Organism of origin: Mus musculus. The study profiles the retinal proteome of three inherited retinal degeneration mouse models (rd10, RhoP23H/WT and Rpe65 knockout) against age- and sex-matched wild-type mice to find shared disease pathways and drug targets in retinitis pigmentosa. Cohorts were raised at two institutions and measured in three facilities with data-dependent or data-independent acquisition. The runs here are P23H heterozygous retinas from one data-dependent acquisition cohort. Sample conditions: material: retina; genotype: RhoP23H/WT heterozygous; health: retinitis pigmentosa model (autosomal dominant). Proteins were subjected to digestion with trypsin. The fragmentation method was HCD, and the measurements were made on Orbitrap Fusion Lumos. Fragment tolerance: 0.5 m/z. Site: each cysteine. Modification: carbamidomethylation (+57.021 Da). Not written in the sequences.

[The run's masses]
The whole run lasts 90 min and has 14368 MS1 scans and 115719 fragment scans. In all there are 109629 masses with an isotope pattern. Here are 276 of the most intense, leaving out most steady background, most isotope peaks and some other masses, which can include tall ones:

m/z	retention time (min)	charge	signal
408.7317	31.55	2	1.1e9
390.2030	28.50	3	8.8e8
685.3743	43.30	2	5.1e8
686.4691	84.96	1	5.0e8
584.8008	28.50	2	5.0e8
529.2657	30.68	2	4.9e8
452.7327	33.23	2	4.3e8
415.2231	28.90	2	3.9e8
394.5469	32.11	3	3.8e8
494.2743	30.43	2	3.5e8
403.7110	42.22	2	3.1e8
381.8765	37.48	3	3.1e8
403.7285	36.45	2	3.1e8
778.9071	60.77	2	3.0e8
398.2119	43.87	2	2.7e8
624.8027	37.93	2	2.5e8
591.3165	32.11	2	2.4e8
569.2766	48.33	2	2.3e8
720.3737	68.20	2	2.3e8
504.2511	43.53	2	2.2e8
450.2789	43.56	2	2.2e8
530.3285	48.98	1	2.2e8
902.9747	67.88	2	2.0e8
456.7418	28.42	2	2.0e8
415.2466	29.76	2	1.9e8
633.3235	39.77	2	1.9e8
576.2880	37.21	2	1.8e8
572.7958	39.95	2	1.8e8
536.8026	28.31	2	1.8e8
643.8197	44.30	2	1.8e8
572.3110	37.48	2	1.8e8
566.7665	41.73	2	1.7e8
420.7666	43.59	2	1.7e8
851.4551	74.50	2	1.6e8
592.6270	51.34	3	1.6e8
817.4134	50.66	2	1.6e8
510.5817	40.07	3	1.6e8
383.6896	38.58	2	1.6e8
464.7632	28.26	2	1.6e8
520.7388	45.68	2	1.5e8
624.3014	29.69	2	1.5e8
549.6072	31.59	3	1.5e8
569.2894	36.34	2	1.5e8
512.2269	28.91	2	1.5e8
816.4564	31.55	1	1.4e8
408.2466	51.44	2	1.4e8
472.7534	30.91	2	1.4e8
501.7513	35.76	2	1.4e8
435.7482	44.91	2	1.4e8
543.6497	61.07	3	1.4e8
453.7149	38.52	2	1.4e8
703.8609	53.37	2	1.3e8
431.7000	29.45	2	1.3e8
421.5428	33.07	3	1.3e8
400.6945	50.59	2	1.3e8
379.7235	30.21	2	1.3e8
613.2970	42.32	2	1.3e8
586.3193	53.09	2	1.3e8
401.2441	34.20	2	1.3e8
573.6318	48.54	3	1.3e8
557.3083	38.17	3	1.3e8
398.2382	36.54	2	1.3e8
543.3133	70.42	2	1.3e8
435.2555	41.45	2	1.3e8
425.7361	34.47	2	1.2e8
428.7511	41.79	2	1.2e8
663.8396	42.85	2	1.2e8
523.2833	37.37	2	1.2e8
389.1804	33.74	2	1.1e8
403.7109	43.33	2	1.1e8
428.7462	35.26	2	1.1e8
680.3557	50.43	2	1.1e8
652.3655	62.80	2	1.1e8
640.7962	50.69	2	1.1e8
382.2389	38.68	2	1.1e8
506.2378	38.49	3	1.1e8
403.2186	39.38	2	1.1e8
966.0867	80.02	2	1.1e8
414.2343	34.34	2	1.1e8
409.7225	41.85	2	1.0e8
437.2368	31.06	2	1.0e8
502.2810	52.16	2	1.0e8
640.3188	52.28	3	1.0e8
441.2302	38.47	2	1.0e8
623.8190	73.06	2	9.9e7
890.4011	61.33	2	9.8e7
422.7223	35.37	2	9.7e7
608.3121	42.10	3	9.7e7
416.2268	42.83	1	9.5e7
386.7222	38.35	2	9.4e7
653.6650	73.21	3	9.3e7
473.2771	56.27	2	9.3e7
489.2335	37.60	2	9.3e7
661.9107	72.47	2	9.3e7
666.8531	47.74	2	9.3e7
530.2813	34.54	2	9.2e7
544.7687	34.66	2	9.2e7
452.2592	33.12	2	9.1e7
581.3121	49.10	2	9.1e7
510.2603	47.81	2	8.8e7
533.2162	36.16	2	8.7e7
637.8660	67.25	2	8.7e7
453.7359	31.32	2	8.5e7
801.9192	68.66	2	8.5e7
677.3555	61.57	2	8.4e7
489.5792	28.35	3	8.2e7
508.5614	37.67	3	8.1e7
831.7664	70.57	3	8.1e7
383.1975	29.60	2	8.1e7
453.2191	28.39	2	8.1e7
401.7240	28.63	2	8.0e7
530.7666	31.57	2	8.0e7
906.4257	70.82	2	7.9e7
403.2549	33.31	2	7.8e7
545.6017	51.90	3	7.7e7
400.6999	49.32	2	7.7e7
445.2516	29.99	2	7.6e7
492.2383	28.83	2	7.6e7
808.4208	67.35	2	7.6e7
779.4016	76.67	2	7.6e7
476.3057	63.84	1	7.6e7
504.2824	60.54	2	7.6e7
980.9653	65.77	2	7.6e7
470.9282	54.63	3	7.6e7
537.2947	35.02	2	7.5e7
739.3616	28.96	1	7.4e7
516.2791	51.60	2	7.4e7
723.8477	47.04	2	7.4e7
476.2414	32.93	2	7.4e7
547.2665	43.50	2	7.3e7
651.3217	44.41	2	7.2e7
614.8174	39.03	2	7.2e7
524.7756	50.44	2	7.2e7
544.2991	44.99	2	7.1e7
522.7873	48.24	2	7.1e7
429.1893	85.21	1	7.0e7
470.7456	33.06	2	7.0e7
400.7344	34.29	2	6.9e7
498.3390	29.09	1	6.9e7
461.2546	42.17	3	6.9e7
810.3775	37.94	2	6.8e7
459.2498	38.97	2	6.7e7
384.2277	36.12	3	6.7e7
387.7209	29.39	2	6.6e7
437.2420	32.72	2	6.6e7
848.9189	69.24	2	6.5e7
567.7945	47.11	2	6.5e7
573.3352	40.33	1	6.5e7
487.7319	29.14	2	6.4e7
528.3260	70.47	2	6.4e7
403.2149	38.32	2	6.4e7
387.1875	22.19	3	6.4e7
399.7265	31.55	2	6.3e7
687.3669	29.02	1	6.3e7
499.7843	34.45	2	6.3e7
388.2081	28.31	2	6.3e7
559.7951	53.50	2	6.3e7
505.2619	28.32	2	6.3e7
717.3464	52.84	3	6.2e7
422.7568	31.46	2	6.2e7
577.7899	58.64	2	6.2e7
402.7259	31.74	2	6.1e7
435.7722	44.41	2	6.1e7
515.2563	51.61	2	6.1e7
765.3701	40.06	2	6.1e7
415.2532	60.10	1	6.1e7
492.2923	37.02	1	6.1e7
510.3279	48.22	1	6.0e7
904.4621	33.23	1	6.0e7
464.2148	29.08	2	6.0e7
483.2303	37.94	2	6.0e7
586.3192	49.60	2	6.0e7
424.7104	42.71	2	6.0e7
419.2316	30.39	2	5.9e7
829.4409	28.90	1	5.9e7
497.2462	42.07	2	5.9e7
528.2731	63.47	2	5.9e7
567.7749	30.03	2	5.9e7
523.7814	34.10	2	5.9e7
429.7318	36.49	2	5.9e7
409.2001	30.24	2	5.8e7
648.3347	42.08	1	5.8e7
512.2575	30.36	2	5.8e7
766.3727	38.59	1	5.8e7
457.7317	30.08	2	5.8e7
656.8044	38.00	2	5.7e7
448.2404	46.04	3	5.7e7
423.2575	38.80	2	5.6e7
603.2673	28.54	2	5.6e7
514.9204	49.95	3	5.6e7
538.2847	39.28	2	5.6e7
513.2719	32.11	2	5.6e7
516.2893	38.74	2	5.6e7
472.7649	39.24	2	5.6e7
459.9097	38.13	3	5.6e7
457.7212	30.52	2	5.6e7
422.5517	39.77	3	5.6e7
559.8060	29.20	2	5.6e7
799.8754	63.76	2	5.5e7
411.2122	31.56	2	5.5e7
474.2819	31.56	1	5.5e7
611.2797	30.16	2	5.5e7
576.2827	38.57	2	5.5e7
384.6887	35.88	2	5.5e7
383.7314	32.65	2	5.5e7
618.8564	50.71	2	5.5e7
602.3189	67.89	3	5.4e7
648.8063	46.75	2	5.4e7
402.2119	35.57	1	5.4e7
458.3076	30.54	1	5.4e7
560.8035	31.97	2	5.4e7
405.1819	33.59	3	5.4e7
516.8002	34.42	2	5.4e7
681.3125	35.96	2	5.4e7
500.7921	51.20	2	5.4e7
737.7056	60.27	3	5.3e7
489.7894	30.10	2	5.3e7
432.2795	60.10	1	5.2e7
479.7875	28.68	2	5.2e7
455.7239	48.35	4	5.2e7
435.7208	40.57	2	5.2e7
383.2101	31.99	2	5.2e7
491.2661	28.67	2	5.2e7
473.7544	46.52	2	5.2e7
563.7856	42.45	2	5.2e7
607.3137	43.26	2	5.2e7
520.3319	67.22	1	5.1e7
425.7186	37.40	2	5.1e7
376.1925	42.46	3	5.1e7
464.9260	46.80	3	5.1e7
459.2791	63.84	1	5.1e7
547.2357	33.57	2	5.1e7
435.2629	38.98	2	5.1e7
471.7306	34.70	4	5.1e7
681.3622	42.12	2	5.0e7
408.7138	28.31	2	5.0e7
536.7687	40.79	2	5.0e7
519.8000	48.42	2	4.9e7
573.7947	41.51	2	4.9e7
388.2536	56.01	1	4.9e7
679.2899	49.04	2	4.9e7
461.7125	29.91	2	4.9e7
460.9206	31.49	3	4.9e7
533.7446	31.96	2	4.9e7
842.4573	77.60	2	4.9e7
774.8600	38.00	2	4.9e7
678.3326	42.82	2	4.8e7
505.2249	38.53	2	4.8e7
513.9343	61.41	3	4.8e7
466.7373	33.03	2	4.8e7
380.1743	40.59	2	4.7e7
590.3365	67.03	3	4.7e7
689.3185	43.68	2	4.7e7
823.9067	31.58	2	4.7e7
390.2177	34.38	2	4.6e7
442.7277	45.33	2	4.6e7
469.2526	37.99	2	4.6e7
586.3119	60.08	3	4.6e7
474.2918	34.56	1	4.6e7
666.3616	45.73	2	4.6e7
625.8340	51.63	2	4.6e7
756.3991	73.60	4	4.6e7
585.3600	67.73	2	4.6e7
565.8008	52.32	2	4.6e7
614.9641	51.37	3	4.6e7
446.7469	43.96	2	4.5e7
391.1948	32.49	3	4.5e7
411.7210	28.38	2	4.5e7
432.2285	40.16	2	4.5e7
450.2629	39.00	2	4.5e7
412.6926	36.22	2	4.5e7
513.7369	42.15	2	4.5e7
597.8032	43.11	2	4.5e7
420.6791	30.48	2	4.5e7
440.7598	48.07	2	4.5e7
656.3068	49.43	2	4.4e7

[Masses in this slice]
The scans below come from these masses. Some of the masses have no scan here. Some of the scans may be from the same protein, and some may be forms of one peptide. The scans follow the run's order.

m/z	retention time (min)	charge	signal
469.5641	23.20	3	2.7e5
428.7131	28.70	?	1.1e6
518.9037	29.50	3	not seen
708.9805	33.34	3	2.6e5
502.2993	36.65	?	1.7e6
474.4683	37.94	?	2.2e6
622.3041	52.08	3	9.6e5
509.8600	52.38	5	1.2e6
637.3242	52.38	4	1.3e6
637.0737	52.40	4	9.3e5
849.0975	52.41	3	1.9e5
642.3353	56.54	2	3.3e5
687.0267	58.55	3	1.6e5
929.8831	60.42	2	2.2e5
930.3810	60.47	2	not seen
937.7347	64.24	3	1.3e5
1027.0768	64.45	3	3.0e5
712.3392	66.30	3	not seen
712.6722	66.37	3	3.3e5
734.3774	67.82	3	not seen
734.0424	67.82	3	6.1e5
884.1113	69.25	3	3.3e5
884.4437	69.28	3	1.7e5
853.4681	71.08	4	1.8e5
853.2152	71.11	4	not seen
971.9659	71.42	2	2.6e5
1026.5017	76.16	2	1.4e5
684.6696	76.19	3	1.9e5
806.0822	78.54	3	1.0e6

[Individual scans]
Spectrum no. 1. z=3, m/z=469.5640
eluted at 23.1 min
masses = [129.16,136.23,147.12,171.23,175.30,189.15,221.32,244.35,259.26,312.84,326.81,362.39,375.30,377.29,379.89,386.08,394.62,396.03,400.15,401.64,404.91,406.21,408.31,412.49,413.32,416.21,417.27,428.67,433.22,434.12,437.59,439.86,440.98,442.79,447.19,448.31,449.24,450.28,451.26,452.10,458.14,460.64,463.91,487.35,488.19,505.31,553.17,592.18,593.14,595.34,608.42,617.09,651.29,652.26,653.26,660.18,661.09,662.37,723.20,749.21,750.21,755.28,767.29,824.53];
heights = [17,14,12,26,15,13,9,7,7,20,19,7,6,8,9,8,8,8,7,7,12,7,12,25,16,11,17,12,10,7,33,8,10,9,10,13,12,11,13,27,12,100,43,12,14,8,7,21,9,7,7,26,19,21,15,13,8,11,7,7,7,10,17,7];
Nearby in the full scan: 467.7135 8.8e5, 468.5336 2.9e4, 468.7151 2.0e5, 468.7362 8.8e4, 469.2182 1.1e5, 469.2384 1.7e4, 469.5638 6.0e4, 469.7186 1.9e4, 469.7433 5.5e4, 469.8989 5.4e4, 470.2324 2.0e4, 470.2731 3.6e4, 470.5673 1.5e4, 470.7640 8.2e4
Labelled peaks: Y immonium = 136.23; a(2) = 147.12; y(1) or b(2) = 175.30; y(2)-NH3 = 259.26; b(6)++ = 326.81; y(3) = 377.29; b(4)-H2O = 400.15; b(7)++ = 408.31; b(8)++ = 452.10; p-H2O+++ = 463.91; y(4)-H2O or a(5) = 487.35; y(4) = 505.31; y(5) = 592.18; y(5) isotope = 593.14; y(10)++ or b(11)++ = 617.09; b(6) = 652.26; y(6) = 755.28
Sequences that fit:
- SSSRPHYSQTTR (prob. 99%)
Source protein: Glutamate receptor-interacting protein 1 (Grip1, Q925T6)

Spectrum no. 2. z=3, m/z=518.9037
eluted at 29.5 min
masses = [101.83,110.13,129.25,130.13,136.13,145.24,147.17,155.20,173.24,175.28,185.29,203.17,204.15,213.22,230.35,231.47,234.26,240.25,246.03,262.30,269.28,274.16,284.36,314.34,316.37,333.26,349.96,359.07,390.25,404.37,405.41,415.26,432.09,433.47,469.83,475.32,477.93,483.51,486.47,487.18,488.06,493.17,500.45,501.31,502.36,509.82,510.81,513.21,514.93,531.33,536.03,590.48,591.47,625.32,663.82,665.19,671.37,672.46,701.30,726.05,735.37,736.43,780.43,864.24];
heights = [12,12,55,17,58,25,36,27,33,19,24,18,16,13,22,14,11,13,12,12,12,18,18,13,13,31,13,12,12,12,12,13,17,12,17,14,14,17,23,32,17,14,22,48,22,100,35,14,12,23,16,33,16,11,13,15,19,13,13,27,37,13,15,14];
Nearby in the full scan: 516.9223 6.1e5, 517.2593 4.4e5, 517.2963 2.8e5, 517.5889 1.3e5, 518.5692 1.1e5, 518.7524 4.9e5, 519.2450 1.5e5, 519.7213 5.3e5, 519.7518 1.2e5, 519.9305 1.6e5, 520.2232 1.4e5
Labelled peaks: y(1)-H2O = 129.25; Y immonium = 136.13; y(1) = 147.17; y(4)++ = 240.25; b(6)++ = 314.34; y(6)++ = 333.26; b(9)++ = 509.82; y(5) = 536.03; y(6) = 665.19
Sequences that fit:
- GKPSEQVYEGCDGK picked at isotope +1 (prob. 80%)
- VTDVMLCAGEMSGGK (prob. 5%)
Source protein: Sterile alpha motif domain-containing protein 7 (Samd7, Q8C8Y5), if the peptide is right

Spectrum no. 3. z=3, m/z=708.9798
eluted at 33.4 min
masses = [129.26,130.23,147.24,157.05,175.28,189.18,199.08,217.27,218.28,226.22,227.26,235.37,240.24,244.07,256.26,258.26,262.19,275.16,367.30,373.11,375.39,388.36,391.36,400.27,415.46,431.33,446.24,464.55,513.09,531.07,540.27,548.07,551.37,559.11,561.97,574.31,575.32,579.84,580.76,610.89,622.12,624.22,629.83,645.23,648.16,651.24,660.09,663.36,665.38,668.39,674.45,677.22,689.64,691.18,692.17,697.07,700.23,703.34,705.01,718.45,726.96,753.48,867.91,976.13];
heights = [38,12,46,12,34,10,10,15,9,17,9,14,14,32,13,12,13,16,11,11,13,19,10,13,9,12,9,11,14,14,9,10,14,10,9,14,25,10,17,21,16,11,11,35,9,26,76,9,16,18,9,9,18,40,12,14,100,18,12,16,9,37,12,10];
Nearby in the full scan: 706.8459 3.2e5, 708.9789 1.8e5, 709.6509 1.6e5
Labelled peaks: y(1)-H2O = 129.26; y(1) = 147.24; b(2) = 175.28; y(2)-NH3 = 258.26; b(3) = 262.19; y(2) = 275.16; y(3) = 388.36; b(4) = 391.36; y(5) = 574.31; y(12)++ = 689.64; b(8) = 691.18; b(8) isotope = 692.17; p-H2O+++ = 703.34; y(14)++ = 753.48; y(17)++ = 867.91; y(19)++ = 976.13
Sequences that fit:
- SSSEGGDAGNDTRN(+0.98)TTADLQK (prob. 50%)
- SSSEGGDAGN(+0.98)DTRNTTADLQK (prob. 35%)
Source protein: Hepatoma-derived growth factor-related protein 3 (Hdgfl3, Q9JMG7)

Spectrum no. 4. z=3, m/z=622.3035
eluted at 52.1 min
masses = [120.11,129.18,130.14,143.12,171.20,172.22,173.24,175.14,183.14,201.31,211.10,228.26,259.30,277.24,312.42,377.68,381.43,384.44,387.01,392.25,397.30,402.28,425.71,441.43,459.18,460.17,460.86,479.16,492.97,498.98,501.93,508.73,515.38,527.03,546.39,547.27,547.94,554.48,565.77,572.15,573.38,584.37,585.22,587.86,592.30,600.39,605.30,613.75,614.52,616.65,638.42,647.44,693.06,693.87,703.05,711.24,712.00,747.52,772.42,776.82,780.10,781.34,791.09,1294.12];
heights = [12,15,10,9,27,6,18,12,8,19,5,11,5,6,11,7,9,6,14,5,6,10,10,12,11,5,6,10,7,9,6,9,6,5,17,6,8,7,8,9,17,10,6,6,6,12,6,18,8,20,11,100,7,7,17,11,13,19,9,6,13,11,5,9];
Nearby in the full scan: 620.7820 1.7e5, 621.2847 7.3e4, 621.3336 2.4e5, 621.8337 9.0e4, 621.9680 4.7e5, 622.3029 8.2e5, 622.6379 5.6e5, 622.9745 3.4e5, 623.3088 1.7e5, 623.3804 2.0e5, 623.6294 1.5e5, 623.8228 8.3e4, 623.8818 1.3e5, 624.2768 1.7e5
Labelled peaks: F immonium = 120.11; a(2) or b(4)++ = 143.12; b(2) = 171.20; y(1) = 175.14; b(3) = 228.26; y(2) = 312.42; y(3)-H2O = 441.43; y(3) = 459.18; b(11)++ = 479.16; y(8)++ or y(13)+++ = 498.98; y(4) = 546.39; y(4) isotope = 547.27; y(16)+++ = 565.77; b(7) = 572.15; p-H2O+++ = 616.65; y(11)-H2O++ = 638.42; y(11)++ = 647.44; y(12)-H2O++ = 703.05; y(12)++ = 712.00; y(13)++ = 747.52; y(14)++ = 791.09
Sequences that fit:
- LGGGSAEPLSSQ(+0.98)SFSFHR (prob. 75%)
Source protein: Beta-1-syntrophin (Sntb1, Q99L88), if the peptide is right

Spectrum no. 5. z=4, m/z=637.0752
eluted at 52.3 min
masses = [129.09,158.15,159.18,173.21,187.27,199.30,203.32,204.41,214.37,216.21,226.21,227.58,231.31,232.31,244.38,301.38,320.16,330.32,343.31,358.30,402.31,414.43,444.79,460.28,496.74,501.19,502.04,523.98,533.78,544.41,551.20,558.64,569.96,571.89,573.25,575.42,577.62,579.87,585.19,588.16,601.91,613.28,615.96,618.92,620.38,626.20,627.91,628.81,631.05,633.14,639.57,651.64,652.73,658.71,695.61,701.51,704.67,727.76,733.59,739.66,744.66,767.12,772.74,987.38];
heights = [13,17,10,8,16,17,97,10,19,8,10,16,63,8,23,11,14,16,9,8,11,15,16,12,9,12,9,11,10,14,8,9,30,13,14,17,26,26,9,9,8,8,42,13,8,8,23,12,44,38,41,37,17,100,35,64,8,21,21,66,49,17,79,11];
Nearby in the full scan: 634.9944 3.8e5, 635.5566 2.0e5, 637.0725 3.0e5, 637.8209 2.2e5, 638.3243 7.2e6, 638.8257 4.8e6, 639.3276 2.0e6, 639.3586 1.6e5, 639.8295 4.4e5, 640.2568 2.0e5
Labelled peaks: y(1)-NH3 = 158.15; a(2) = 203.32; b(2) = 231.31; b(3) = 330.32; y(4) = 402.31; y(8)++ = 444.79; y(5) = 501.19; y(15)+++ = 558.64; y(10)++ = 569.96; b(5) or b(12)++ = 573.25; y(16)+++ = 577.62; b(6)-NH3 = 613.28; y(17)+++ = 615.96; y(6)-H2O = 620.38; y(18)+++ = 639.57; y(11)++ = 651.64; y(19)+++ = 658.71; b(14)-H2O++ or y(20)-H2O+++ = 695.61; b(14)++ = 704.67; y(21)+++ = 739.66; y(13)++ = 744.66; b(15)++ or y(22)+++ = 772.74; y(19)++ = 987.38
Sequences that fit:
- MVVNEGADGGQSVYHIHLHVLGGR (prob. 99%)
Source protein: Adenosine 5'-monophosphoramidase HINT1 (Hint1, P70349)

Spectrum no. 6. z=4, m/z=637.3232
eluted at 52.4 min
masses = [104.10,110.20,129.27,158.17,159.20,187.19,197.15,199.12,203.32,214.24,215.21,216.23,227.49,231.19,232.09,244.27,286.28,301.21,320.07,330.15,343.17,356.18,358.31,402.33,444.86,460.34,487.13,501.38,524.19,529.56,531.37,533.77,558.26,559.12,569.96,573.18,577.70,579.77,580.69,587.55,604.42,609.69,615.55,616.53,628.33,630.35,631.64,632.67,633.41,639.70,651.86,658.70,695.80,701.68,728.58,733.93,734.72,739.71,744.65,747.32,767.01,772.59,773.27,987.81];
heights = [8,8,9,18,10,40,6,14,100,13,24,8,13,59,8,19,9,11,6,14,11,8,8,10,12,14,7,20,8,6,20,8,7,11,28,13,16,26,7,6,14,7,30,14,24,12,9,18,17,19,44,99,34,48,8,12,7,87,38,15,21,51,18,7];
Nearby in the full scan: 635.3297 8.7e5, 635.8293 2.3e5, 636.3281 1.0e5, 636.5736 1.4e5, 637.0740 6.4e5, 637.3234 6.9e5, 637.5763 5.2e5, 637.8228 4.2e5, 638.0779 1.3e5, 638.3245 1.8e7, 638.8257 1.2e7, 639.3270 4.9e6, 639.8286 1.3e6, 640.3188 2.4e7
Labelled peaks: H immonium = 110.20; y(1)-NH3 = 158.17; a(2) = 203.32; y(2)-NH3 = 215.21; b(2) = 231.19; y(6)++ = 320.07; b(3) = 330.15; y(4) = 402.33; y(8)++ = 444.86; y(5) = 501.38; y(10)++ = 569.96; b(5) or b(12)++ = 573.18; y(16)+++ = 577.70; b(6) = 630.35; p-H2O++++ = 632.67; y(18)+++ = 639.70; y(11)++ = 651.86; y(19)+++ = 658.70; y(21)+++ = 739.71; y(13)++ = 744.65; b(15)++ = 773.27
Sequences that fit:
- MVVNEGADGGQSVYHIHLHVLGGR picked at isotope +1 (prob. 50%)
- MVVNEGADGGQ(+0.98)SVYHIHLHVLGGR (prob. 25%)
- MVVNEGADGGQSVYHIHLHVLGGR(+0.98) (prob. 5%)
- MVVN(+0.98)EGADGGQSVYHIHLHVLGGR (prob. 5%)
Source protein: Adenosine 5'-monophosphoramidase HINT1 (Hint1, P70349)

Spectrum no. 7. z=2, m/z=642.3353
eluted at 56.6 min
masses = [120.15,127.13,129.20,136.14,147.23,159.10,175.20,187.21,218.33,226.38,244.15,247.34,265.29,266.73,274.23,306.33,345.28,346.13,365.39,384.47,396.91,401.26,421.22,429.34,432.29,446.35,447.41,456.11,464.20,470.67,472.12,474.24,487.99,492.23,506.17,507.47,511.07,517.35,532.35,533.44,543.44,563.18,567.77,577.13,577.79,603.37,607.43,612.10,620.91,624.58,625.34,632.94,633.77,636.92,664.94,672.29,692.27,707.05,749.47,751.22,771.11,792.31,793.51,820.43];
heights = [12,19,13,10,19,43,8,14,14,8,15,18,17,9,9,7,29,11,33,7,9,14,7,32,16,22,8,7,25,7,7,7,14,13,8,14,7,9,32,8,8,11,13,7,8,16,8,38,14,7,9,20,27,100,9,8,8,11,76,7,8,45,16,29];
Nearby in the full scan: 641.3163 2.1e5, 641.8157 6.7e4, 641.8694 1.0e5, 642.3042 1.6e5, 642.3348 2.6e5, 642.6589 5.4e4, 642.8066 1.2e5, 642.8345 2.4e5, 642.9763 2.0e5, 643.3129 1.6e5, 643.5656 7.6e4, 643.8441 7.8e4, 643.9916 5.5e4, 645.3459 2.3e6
Labelled peaks: none made
Sequences that fit: no confident match

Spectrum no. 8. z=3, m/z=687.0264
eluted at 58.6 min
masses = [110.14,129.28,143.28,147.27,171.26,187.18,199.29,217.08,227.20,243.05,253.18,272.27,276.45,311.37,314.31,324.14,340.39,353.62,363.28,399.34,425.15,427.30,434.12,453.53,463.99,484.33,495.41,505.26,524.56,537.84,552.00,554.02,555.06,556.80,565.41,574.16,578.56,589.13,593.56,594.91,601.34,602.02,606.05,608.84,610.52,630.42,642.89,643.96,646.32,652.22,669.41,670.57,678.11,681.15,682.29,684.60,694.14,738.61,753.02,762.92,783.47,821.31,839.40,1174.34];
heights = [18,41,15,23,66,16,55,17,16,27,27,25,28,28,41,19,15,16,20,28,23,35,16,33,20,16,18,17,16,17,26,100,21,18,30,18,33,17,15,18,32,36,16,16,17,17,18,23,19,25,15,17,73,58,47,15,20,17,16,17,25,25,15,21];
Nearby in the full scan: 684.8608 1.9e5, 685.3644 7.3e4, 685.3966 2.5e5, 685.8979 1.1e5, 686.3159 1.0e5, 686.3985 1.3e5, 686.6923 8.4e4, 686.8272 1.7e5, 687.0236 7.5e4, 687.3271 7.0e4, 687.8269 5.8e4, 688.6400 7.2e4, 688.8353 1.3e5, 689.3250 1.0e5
Labelled peaks: H immonium = 110.14; b(2) = 253.18; b(3) = 324.14; y(3) = 425.15; y(8)++ = 505.26; b(5) = 552.00; y(9)++ = 554.02; y(10)++ = 610.52; y(6) = 783.47; b(8)-H2O = 821.31; b(8) = 839.40
Sequences that fit:
- DHAIDGETLPLLTEQHLR picked at isotope +1 (prob. 99%)
Source protein: Sterile alpha motif domain-containing protein 7 (Samd7, Q8C8Y5)

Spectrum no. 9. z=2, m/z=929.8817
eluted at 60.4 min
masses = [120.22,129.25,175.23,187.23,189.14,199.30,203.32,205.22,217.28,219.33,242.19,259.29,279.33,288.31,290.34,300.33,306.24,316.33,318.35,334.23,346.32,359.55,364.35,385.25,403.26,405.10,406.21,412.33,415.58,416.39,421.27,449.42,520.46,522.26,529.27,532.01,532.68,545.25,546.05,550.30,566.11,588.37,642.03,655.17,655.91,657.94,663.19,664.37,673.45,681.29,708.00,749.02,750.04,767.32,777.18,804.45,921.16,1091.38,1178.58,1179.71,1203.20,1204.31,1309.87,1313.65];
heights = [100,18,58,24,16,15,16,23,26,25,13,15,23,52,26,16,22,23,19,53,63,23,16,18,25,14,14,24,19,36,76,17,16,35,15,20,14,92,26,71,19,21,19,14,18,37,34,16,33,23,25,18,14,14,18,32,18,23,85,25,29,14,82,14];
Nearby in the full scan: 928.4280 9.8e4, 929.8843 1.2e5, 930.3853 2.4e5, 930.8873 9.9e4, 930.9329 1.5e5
Labelled peaks: F immonium = 120.22; y(1) = 175.23; a(2) = 189.14; b(2) = 217.28; y(2) = 288.31; b(3)-H2O = 346.32; b(3) = 364.35; b(4)-H2O = 403.26; y(3) = 416.39; b(4) = 421.27; a(5) = 522.26; y(4) = 545.25; b(5) = 550.30; y(5) = 673.45; b(6) = 681.29; y(6) = 804.45; p-H2O++ = 921.16; y(10) = 1178.58; y(10) isotope = 1179.71
Sequences that fit:
- DTFGEMSDGDMQEQLR (prob. 99%)
Source protein: Matrix-remodeling-associated protein 7 (Mxra7, Q9CZH7)

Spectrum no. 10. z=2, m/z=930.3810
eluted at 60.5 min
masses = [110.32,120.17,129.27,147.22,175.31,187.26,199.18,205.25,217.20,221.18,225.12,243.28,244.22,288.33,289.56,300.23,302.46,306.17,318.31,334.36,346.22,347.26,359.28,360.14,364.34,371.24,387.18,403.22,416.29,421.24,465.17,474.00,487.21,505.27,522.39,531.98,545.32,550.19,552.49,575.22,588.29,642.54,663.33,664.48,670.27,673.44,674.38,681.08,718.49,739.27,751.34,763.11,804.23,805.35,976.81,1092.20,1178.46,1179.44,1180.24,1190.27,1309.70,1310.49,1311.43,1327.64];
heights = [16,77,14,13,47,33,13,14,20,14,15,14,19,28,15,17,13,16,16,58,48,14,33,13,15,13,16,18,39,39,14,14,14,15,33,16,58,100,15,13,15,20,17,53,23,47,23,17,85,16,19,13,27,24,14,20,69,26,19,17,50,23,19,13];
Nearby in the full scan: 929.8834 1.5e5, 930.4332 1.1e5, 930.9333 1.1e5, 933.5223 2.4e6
Labelled peaks: F immonium = 120.17; y(1) = 175.31; b(2)-H2O = 199.18; b(2) = 217.20; y(2) = 288.33; b(3)-H2O = 346.22; b(3) = 364.34; b(4)-H2O = 403.22; y(3) = 416.29; b(4) = 421.24; y(4) = 545.32; b(5) = 550.19; b(6)-H2O = 663.33; y(5) = 673.44; y(5) isotope = 674.38; b(6) = 681.08; y(6) = 804.23; y(10) = 1178.46; y(10) isotope = 1179.44; y(11) = 1309.70
Sequences that fit:
- DTFGEMSDGDMQEQLR picked at isotope +1 (prob. 90%)
Source protein: Matrix-remodeling-associated protein 7 (Mxra7, Q9CZH7)

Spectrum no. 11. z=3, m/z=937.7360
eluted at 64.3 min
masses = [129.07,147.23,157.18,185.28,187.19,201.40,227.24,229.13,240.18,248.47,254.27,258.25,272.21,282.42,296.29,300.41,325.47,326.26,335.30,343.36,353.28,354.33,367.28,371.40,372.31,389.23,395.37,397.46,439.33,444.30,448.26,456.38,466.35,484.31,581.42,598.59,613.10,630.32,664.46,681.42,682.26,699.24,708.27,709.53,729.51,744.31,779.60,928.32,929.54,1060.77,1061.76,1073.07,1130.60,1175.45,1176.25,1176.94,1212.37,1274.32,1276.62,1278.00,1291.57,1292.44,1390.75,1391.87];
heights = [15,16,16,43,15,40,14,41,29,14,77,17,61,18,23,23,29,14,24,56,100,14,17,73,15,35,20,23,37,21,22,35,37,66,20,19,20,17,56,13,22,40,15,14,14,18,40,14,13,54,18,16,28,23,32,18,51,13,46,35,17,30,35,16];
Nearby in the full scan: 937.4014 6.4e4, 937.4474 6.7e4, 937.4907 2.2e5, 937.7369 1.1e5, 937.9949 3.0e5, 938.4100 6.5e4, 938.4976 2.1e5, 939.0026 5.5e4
Labelled peaks: y(1)-H2O = 129.07; y(1) = 147.23; b(2) = 229.13; b(3) = 389.23; y(5) = 581.42; y(6) or y(19)-H2O+++ = 709.53; y(22)++ = 1291.57
Sequences that fit:
- VECYDYDNDGSHDLIGTFQTTMTK picked at isotope +1 (prob. 60%)
- VECYDYDN(+0.98)DGSHDLIGTFQTTMTK (prob. 10%)
Source protein: Copine-3 (Cpne3, Q8BT60), if the peptide is right

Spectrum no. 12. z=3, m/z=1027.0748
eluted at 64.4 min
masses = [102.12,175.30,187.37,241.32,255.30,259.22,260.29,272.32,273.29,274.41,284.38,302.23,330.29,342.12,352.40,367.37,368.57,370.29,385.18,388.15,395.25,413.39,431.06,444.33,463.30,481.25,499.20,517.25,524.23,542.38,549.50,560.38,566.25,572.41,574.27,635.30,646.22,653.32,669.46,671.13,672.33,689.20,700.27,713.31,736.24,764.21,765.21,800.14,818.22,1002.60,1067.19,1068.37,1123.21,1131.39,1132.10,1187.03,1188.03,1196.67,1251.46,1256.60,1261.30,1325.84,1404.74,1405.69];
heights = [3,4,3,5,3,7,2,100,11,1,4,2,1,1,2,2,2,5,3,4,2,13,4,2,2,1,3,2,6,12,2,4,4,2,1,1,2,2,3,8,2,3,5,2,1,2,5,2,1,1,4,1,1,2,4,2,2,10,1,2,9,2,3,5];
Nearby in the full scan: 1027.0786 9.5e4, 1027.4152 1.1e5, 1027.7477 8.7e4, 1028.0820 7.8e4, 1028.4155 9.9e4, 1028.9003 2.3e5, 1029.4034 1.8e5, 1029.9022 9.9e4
Labelled peaks: a(1) = 102.12; y(1) = 175.30; y(2)-NH3 = 255.30; y(2) = 272.32; y(3)-NH3 = 370.29; b(4)-H2O = 413.39; b(5)-H2O = 542.38; b(5) = 560.38; y(5) = 572.41; b(6)-H2O or y(11)++ = 671.13; b(6) = 689.20; y(18)++ = 1067.19; b(24)++ = 1404.74; b(12) = 1405.69
Sequences that fit:
- EN(+0.98)GEEEEEEEAEFGEEDLFHQQGDPR (prob. 95%)
Source protein: Lamin-B2 (Lmnb2, P21619)

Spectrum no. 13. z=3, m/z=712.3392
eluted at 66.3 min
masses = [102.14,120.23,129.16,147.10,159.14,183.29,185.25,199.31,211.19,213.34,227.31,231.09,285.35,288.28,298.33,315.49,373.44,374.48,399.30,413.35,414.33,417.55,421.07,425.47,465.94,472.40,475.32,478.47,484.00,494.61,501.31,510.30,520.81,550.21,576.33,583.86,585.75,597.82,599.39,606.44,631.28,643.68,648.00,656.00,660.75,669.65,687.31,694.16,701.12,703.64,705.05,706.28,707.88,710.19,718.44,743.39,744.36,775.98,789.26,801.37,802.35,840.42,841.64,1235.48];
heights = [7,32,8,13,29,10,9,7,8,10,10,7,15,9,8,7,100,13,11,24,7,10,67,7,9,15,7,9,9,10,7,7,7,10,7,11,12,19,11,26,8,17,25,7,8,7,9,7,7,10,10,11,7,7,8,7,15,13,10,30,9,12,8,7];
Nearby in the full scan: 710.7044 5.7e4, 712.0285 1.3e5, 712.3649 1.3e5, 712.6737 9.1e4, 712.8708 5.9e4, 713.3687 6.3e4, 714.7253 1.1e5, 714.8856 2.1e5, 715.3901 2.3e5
Labelled peaks: F immonium = 120.23; y(1)-H2O = 129.16; y(1) = 147.10; b(2) = 285.35; y(3) = 373.44; y(3) isotope = 374.48; y(4) = 472.40; b(9)++ = 501.31; b(10)-H2O++ = 520.81; b(6) = 687.31; b(13)++ = 718.44; b(14)++ = 775.98; b(7) or y(7) = 801.37
Sequences that fit:
- FHMVDGNVTGEFTDLVPEK (prob. 99%)
Source protein: Activator of 90 kDa heat shock protein ATPase homolog 1 (Ahsa1, Q8BK64)

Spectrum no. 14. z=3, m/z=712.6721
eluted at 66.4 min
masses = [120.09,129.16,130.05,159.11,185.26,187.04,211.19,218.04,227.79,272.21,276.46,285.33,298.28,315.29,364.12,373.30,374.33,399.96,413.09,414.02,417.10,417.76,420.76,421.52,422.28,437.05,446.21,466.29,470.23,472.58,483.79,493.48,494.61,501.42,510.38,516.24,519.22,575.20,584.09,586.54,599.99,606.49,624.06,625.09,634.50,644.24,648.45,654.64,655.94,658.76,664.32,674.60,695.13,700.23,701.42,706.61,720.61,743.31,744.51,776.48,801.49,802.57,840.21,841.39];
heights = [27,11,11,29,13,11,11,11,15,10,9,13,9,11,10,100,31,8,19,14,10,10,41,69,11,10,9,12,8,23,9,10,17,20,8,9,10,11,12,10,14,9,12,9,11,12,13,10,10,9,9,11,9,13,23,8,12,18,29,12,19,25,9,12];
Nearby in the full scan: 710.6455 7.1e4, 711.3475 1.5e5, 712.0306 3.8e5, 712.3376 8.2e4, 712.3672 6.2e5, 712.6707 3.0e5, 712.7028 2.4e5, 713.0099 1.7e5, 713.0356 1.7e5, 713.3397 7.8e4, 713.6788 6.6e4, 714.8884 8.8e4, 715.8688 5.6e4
Compared with scan 13, the neutral mass is about 1.00 Da heavier. Recurring here: that scan's b(2), b(14)++, y(3) and y(4).
Labelled peaks: y(2) = 276.46; b(2) = 285.33; y(3) = 373.30; y(3) isotope = 374.33; y(4) = 472.58; b(14)++ = 776.48; y(7) = 801.49; b(7) or y(15)-H2O++ = 802.57
Sequences that fit:
- FHMVDGN(+0.98)VTGEFTDLVPEK (prob. 60%)
Source protein: Activator of 90 kDa heat shock protein ATPase homolog 1 (Ahsa1, Q8BK64), if the peptide is right

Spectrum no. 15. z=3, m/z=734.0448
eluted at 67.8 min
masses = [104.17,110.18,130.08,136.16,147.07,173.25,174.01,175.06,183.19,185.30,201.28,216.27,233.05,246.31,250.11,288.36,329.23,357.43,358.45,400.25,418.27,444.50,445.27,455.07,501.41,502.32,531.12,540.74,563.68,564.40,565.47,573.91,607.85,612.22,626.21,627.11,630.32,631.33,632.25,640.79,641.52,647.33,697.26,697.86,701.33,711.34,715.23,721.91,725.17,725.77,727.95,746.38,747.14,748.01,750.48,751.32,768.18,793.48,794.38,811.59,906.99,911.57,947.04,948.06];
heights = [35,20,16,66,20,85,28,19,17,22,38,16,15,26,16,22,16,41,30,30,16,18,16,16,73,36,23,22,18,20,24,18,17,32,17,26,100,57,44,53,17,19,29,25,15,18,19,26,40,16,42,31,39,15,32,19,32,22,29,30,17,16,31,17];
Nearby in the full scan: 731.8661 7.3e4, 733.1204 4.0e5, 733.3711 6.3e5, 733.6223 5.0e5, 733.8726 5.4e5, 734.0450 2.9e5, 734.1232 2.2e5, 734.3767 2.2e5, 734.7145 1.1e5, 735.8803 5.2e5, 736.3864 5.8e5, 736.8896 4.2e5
Labelled peaks: H immonium = 110.18; Y immonium = 136.16; y(2) = 288.36; b(5) = 418.27; b(6) = 531.12; y(10)++ = 630.32; b(14)++ = 647.33; b(8) = 701.33; y(12)++ = 721.91; p-H2O+++ = 727.95; y(13)++ = 750.48
Sequences that fit:
- DSGSALGLGIALHTPCYAQIR (prob. 90%)
Source protein: Glucose-6-phosphatase 3 (G6pc3, Q6NSQ9)

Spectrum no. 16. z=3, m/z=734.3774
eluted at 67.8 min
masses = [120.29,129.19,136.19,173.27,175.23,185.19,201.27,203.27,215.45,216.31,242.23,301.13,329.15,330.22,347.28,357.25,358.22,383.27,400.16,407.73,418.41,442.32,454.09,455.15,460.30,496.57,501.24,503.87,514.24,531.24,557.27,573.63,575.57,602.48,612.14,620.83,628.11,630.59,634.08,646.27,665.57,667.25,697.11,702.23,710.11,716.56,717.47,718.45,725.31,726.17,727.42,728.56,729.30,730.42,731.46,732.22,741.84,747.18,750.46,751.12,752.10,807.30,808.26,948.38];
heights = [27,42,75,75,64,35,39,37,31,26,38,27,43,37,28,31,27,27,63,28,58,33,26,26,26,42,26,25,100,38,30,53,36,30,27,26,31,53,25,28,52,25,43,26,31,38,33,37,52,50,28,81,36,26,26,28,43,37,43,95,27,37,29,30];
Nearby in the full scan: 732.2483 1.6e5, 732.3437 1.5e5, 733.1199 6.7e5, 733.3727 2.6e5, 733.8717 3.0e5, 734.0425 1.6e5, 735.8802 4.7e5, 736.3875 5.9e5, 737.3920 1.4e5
Labelled peaks: Y immonium = 136.19; y(1) or a(2) = 175.23; b(2) = 203.27; b(4) = 347.28; b(5) = 418.41; b(6) = 531.24; y(11)++ = 665.57; y(13)++ = 750.46; y(14)++ = 807.30
Sequences that fit:
- DSGSALGLGIALHTPCYAQIR picked at isotope +1 (prob. 90%)
Source protein: Glucose-6-phosphatase 3 (G6pc3, Q6NSQ9)

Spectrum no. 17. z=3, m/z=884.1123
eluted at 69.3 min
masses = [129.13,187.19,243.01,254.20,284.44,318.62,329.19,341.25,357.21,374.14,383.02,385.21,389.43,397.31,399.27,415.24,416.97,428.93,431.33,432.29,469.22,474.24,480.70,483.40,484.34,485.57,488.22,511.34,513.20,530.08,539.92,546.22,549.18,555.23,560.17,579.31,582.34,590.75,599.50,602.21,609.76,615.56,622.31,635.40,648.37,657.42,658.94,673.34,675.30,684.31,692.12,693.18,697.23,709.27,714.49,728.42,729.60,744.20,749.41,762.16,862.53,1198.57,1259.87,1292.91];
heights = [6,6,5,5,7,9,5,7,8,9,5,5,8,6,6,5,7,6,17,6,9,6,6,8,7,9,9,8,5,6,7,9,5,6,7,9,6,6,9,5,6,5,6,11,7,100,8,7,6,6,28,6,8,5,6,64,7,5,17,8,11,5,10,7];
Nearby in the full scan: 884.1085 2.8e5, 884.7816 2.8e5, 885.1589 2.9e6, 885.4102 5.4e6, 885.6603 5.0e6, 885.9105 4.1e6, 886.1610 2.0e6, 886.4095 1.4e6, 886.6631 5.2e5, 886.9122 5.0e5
Labelled peaks: y(1)-H2O = 129.13; y(6)++ = 329.19; y(3)-NH3 = 357.21; y(3) = 374.14; b(9)++ = 488.22; b(5) = 579.31; y(6) = 657.42; b(6)-NH3 = 675.30; y(7) = 728.42; y(7) isotope = 729.60; b(7) = 749.41; b(8) = 862.53
Sequences that fit:
- HNVEVLGILSDDVETDSVAPGENLK (prob. 99%)
Source protein: Eukaryotic peptide chain release factor GTP-binding subunit ERF3A (Gspt1, Q8R050)

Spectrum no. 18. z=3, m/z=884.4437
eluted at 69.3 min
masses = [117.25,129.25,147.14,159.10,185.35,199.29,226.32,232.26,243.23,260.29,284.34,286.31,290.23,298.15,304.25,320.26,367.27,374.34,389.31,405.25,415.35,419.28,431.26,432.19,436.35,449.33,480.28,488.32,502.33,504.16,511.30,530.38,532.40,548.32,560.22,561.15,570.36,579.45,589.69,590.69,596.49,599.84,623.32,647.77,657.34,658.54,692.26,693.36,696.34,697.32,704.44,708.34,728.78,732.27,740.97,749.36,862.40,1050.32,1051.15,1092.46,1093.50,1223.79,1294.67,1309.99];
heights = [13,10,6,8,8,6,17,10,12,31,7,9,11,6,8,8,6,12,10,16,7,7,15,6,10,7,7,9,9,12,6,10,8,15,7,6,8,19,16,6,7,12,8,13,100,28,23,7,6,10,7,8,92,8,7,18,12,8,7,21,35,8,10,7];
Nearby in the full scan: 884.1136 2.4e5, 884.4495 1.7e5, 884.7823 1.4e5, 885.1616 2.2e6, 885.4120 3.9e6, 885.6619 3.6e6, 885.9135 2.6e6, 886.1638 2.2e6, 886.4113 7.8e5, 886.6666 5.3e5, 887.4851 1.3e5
Labelled peaks: y(1)-H2O = 129.25; y(1) = 147.14; y(2)-NH3 = 243.23; y(2) = 260.29; b(5)++ = 290.23; y(3) = 374.34; b(4) = 480.28; b(9)++ = 488.32; y(5) = 560.22; b(5) = 579.45; b(11)++ = 589.69; y(6) = 657.34; y(6) isotope = 658.54; b(6) = 692.26; b(6) isotope = 693.36; b(13)++ = 696.34; y(7) or y(14)-H2O++ = 728.78; b(7) = 749.36; b(8) = 862.40
Sequences that fit:
- HNVEVLGILSDDVETDSVAPGENLK picked at isotope +1 (prob. 85%)
Source protein: Eukaryotic peptide chain release factor GTP-binding subunit ERF3A (Gspt1, Q8R050)

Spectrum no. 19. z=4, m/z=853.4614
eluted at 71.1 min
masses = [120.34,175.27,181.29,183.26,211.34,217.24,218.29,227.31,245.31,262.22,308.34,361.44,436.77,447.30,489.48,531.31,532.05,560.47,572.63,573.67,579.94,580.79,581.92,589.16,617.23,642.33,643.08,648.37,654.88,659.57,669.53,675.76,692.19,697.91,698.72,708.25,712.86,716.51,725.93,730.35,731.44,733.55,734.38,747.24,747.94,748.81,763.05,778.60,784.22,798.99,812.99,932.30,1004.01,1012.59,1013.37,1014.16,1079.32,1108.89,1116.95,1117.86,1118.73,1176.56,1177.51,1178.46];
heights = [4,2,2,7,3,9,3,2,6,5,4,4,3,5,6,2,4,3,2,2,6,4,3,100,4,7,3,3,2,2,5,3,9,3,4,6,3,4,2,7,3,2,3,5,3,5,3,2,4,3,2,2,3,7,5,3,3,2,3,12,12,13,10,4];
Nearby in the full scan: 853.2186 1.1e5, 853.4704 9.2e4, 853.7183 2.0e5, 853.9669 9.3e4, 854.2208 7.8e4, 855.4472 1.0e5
Labelled peaks: y(2) = 262.22; y(10)++ = 589.16; y(5) = 617.23; y(6) = 730.35; y(6) isotope = 731.44; b(7) = 733.55; b(15)++ = 812.99; b(21)++ = 1117.86; y(10) = 1176.56; y(10) isotope = 1177.51
Sequences that fit:
- KLPPLPSLTSQPHQ(+0.98)VLASEPIPFSDLQQVSR (prob. 40%)
- KLPPLPSLTSQPHQVLASEPIPFSDLQQVSR picked at isotope +1 (prob. 35%)
- KLPPLPSLTSQ(+0.98)PHQVLASEPIPFSDLQQVSR (prob. 10%)
Source protein: Ragulator complex protein LAMTOR1 (Lamtor1, Q9CQ22)

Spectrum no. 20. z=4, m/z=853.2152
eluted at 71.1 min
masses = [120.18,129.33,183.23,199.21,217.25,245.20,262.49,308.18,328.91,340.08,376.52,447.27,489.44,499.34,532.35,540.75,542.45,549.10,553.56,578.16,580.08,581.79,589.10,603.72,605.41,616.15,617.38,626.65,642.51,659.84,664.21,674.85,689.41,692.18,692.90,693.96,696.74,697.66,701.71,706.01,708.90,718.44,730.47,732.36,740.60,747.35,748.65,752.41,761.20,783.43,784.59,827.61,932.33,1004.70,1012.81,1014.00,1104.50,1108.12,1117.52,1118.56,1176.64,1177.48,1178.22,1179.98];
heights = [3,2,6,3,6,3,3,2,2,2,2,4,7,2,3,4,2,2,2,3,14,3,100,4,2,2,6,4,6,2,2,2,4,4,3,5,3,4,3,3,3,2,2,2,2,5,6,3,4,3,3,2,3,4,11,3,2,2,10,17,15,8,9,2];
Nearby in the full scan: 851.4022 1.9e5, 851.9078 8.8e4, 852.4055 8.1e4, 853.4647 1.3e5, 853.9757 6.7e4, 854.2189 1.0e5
Labelled peaks: F immonium = 120.18; y(4) = 489.44; b(5)-NH3 = 532.35; b(16)+++ or y(10)-H2O++ = 580.08; y(10)++ = 589.10; y(5) = 617.38; y(6) = 730.47; b(19)++ = 1012.81; b(21)++ = 1117.52; y(10) = 1176.64; y(10) isotope = 1177.48
Sequences that fit:
- KLPPLPSLTSQPHQVLASEPIPFSDLQQVSR (prob. 90%)
Source protein: Ragulator complex protein LAMTOR1 (Lamtor1, Q9CQ22)

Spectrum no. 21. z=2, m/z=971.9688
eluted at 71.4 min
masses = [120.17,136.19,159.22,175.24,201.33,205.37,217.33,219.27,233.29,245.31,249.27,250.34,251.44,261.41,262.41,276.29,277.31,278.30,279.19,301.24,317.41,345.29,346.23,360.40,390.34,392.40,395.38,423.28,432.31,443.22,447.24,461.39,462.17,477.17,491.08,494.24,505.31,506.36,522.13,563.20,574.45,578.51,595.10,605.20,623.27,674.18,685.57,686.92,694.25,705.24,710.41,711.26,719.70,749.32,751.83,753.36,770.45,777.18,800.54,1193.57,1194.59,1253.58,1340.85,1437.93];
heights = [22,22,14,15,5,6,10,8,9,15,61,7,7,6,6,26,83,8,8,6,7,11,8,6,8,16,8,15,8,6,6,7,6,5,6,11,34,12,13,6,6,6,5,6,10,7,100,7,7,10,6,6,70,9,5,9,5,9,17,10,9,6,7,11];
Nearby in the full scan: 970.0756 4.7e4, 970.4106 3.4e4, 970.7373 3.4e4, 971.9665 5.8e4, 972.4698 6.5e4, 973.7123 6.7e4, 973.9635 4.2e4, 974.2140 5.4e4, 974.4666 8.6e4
Labelled peaks: F immonium = 120.17; Y immonium = 136.19; y(1) = 175.24; a(2) = 249.27; b(2) = 277.31; y(3) = 345.29; b(3) = 390.34; b(4) = 505.31; b(4) isotope = 506.36; a(5) = 574.45; y(6) = 685.57; y(12)++ = 719.70; b(6) = 749.32; y(13)++ = 777.18; y(7) = 800.54; y(10) = 1193.57; y(10) isotope = 1194.59; y(11) = 1340.85; y(12) = 1437.93
Sequences that fit:
- IYIDPFTYEDPNEAVR picked at isotope +1 (prob. 90%)
Source protein: Ephrin type-B receptor 2 (Ephb2, P54763) (or a close relative)

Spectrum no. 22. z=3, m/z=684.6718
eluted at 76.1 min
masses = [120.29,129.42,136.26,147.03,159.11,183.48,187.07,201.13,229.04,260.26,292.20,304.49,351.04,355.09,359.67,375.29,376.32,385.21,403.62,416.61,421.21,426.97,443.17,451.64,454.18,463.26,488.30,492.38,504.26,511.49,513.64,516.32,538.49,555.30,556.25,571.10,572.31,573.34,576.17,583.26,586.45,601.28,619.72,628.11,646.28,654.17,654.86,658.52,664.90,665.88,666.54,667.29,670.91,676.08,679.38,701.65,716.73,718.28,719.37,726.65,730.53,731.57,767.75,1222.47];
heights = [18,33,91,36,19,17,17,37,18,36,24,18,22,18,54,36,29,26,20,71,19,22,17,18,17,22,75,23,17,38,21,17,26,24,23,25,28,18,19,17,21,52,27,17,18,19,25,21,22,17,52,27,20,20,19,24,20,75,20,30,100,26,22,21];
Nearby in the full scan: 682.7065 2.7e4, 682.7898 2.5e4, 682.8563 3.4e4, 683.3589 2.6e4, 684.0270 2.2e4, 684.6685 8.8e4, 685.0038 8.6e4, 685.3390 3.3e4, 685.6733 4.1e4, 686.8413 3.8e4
Labelled peaks: Y immonium = 136.26; y(1) = 147.03; a(2) = 159.11; b(2) = 187.07; y(2) = 260.26; b(6)++ = 359.67; y(3) = 375.29; b(8)++ = 451.64; y(4) = 488.30; y(8)++ = 511.49; b(9)++ = 516.32; y(9)++ = 576.17; y(5) = 601.28; b(6) = 718.28; b(6) isotope = 719.37; b(12)++ = 726.65; y(6) = 730.53; y(6) isotope = 731.57
Sequences that fit:
- DAM(+15.99)QQQLAEYQELLDIK (prob. 99%)
Source protein: Lamin-B2 (Lmnb2, P21619)

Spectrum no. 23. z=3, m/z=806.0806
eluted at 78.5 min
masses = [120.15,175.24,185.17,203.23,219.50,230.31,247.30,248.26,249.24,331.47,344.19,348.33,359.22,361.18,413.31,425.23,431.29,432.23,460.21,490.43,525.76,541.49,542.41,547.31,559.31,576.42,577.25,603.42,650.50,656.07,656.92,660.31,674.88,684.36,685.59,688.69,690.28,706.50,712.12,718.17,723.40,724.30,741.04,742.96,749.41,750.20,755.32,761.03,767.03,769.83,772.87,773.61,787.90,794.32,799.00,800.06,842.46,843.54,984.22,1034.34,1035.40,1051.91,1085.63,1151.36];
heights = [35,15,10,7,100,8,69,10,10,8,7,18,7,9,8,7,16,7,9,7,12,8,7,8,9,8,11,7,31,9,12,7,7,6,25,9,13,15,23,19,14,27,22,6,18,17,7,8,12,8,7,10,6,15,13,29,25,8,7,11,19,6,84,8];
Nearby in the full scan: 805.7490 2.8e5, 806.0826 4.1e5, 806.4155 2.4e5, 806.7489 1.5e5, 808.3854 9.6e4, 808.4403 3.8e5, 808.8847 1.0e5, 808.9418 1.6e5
Labelled peaks: F immonium = 120.15; y(1) = 175.24; b(2) = 247.30; y(3)-NH3 = 344.19; b(3) = 348.33; y(3) = 361.18; b(4)-H2O = 431.29; y(4) = 490.43; b(5)-H2O or b(10)++ = 559.31; y(11)++ = 576.42; y(5) = 603.42; y(13)++ = 685.59; y(19)+++ = 690.28; b(6) = 706.50; b(13)-H2O++ = 742.96; y(14)++ = 749.41; y(21)+++ = 772.87; y(15)++ = 799.00; p-H2O+++ = 800.06; y(8) = 842.46; y(8) isotope = 843.54; y(18)++ = 984.22
Sequences that fit:
- VFTTQELVQAFTHAPAALEADR picked at isotope +1 (prob. 85%)
Source protein: Activator of 90 kDa heat shock protein ATPase homolog 1 (Ahsa1, Q8BK64)

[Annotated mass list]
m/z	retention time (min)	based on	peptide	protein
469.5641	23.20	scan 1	SSSRPHYSQTTR	Grip1
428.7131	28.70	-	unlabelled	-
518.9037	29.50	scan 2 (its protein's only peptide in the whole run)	GKPSEQVYEGCDGK picked at isotope +1 (uncertain)	Samd7, if the peptide is right (rests on one peptide)
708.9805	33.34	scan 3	SSSEGGDAGNDTRN(+0.98)TTADLQK (site uncertain)	Hdgfl3
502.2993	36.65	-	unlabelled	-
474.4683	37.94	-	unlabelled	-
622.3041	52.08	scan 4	LGGGSAEPLSSQ(+0.98)SFSFHR (uncertain)	Sntb1, if the peptide is right
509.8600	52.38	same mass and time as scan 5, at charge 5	MVVNEGADGGQSVYHIHLHVLGGR	Hint1
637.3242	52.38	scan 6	MVVNEGADGGQSVYHIHLHVLGGR picked at isotope +1 (modification uncertain)	Hint1
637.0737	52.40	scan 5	MVVNEGADGGQSVYHIHLHVLGGR	Hint1
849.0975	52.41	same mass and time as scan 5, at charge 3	MVVNEGADGGQSVYHIHLHVLGGR	Hint1
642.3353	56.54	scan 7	unlabelled	-
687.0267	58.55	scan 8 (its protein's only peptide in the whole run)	DHAIDGETLPLLTEQHLR picked at isotope +1	Samd7 (rests on one peptide)
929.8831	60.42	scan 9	DTFGEMSDGDMQEQLR	Mxra7
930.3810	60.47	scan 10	DTFGEMSDGDMQEQLR picked at isotope +1	Mxra7
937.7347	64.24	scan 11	VECYDYDNDGSHDLIGTFQTTMTK picked at isotope +1 (uncertain)	Cpne3, if the peptide is right
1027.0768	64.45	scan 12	EN(+0.98)GEEEEEEEAEFGEEDLFHQQGDPR	Lmnb2
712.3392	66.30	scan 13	FHMVDGNVTGEFTDLVPEK	Ahsa1
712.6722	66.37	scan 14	FHMVDGN(+0.98)VTGEFTDLVPEK (uncertain)	Ahsa1, if the peptide is right
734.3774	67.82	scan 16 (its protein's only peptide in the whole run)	DSGSALGLGIALHTPCYAQIR picked at isotope +1	G6pc3 (rests on one peptide)
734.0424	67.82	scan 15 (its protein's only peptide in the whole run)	DSGSALGLGIALHTPCYAQIR	G6pc3 (rests on one peptide)
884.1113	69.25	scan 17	HNVEVLGILSDDVETDSVAPGENLK	Gspt1
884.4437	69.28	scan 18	HNVEVLGILSDDVETDSVAPGENLK picked at isotope +1	Gspt1
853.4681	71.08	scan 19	KLPPLPSLTSQPHQ(+0.98)VLASEPIPFSDLQQVSR (modification uncertain)	Lamtor1
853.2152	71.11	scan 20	KLPPLPSLTSQPHQVLASEPIPFSDLQQVSR	Lamtor1
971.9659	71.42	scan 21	IYIDPFTYEDPNEAVR picked at isotope +1	Ephb2 (or a close relative)
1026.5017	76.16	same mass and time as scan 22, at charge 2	DAM(+15.99)QQQLAEYQELLDIK	Lmnb2
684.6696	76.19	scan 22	DAM(+15.99)QQQLAEYQELLDIK	Lmnb2
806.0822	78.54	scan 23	VFTTQELVQAFTHAPAALEADR picked at isotope +1	Ahsa1

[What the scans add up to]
- Scans 12 and 22: 2 peptides of Lamin-B2 (Lmnb2, P21619). These scans cover residues 343-359 and 562-587 of its 596 residues.
- Scans 13 and 23: 2 peptides of Activator of 90 kDa heat shock protein ATPase homolog 1 (Ahsa1, Q8BK64). These scans cover residues 225-246 and 250-268 of its 338 residues. Scan 14 may belong here too.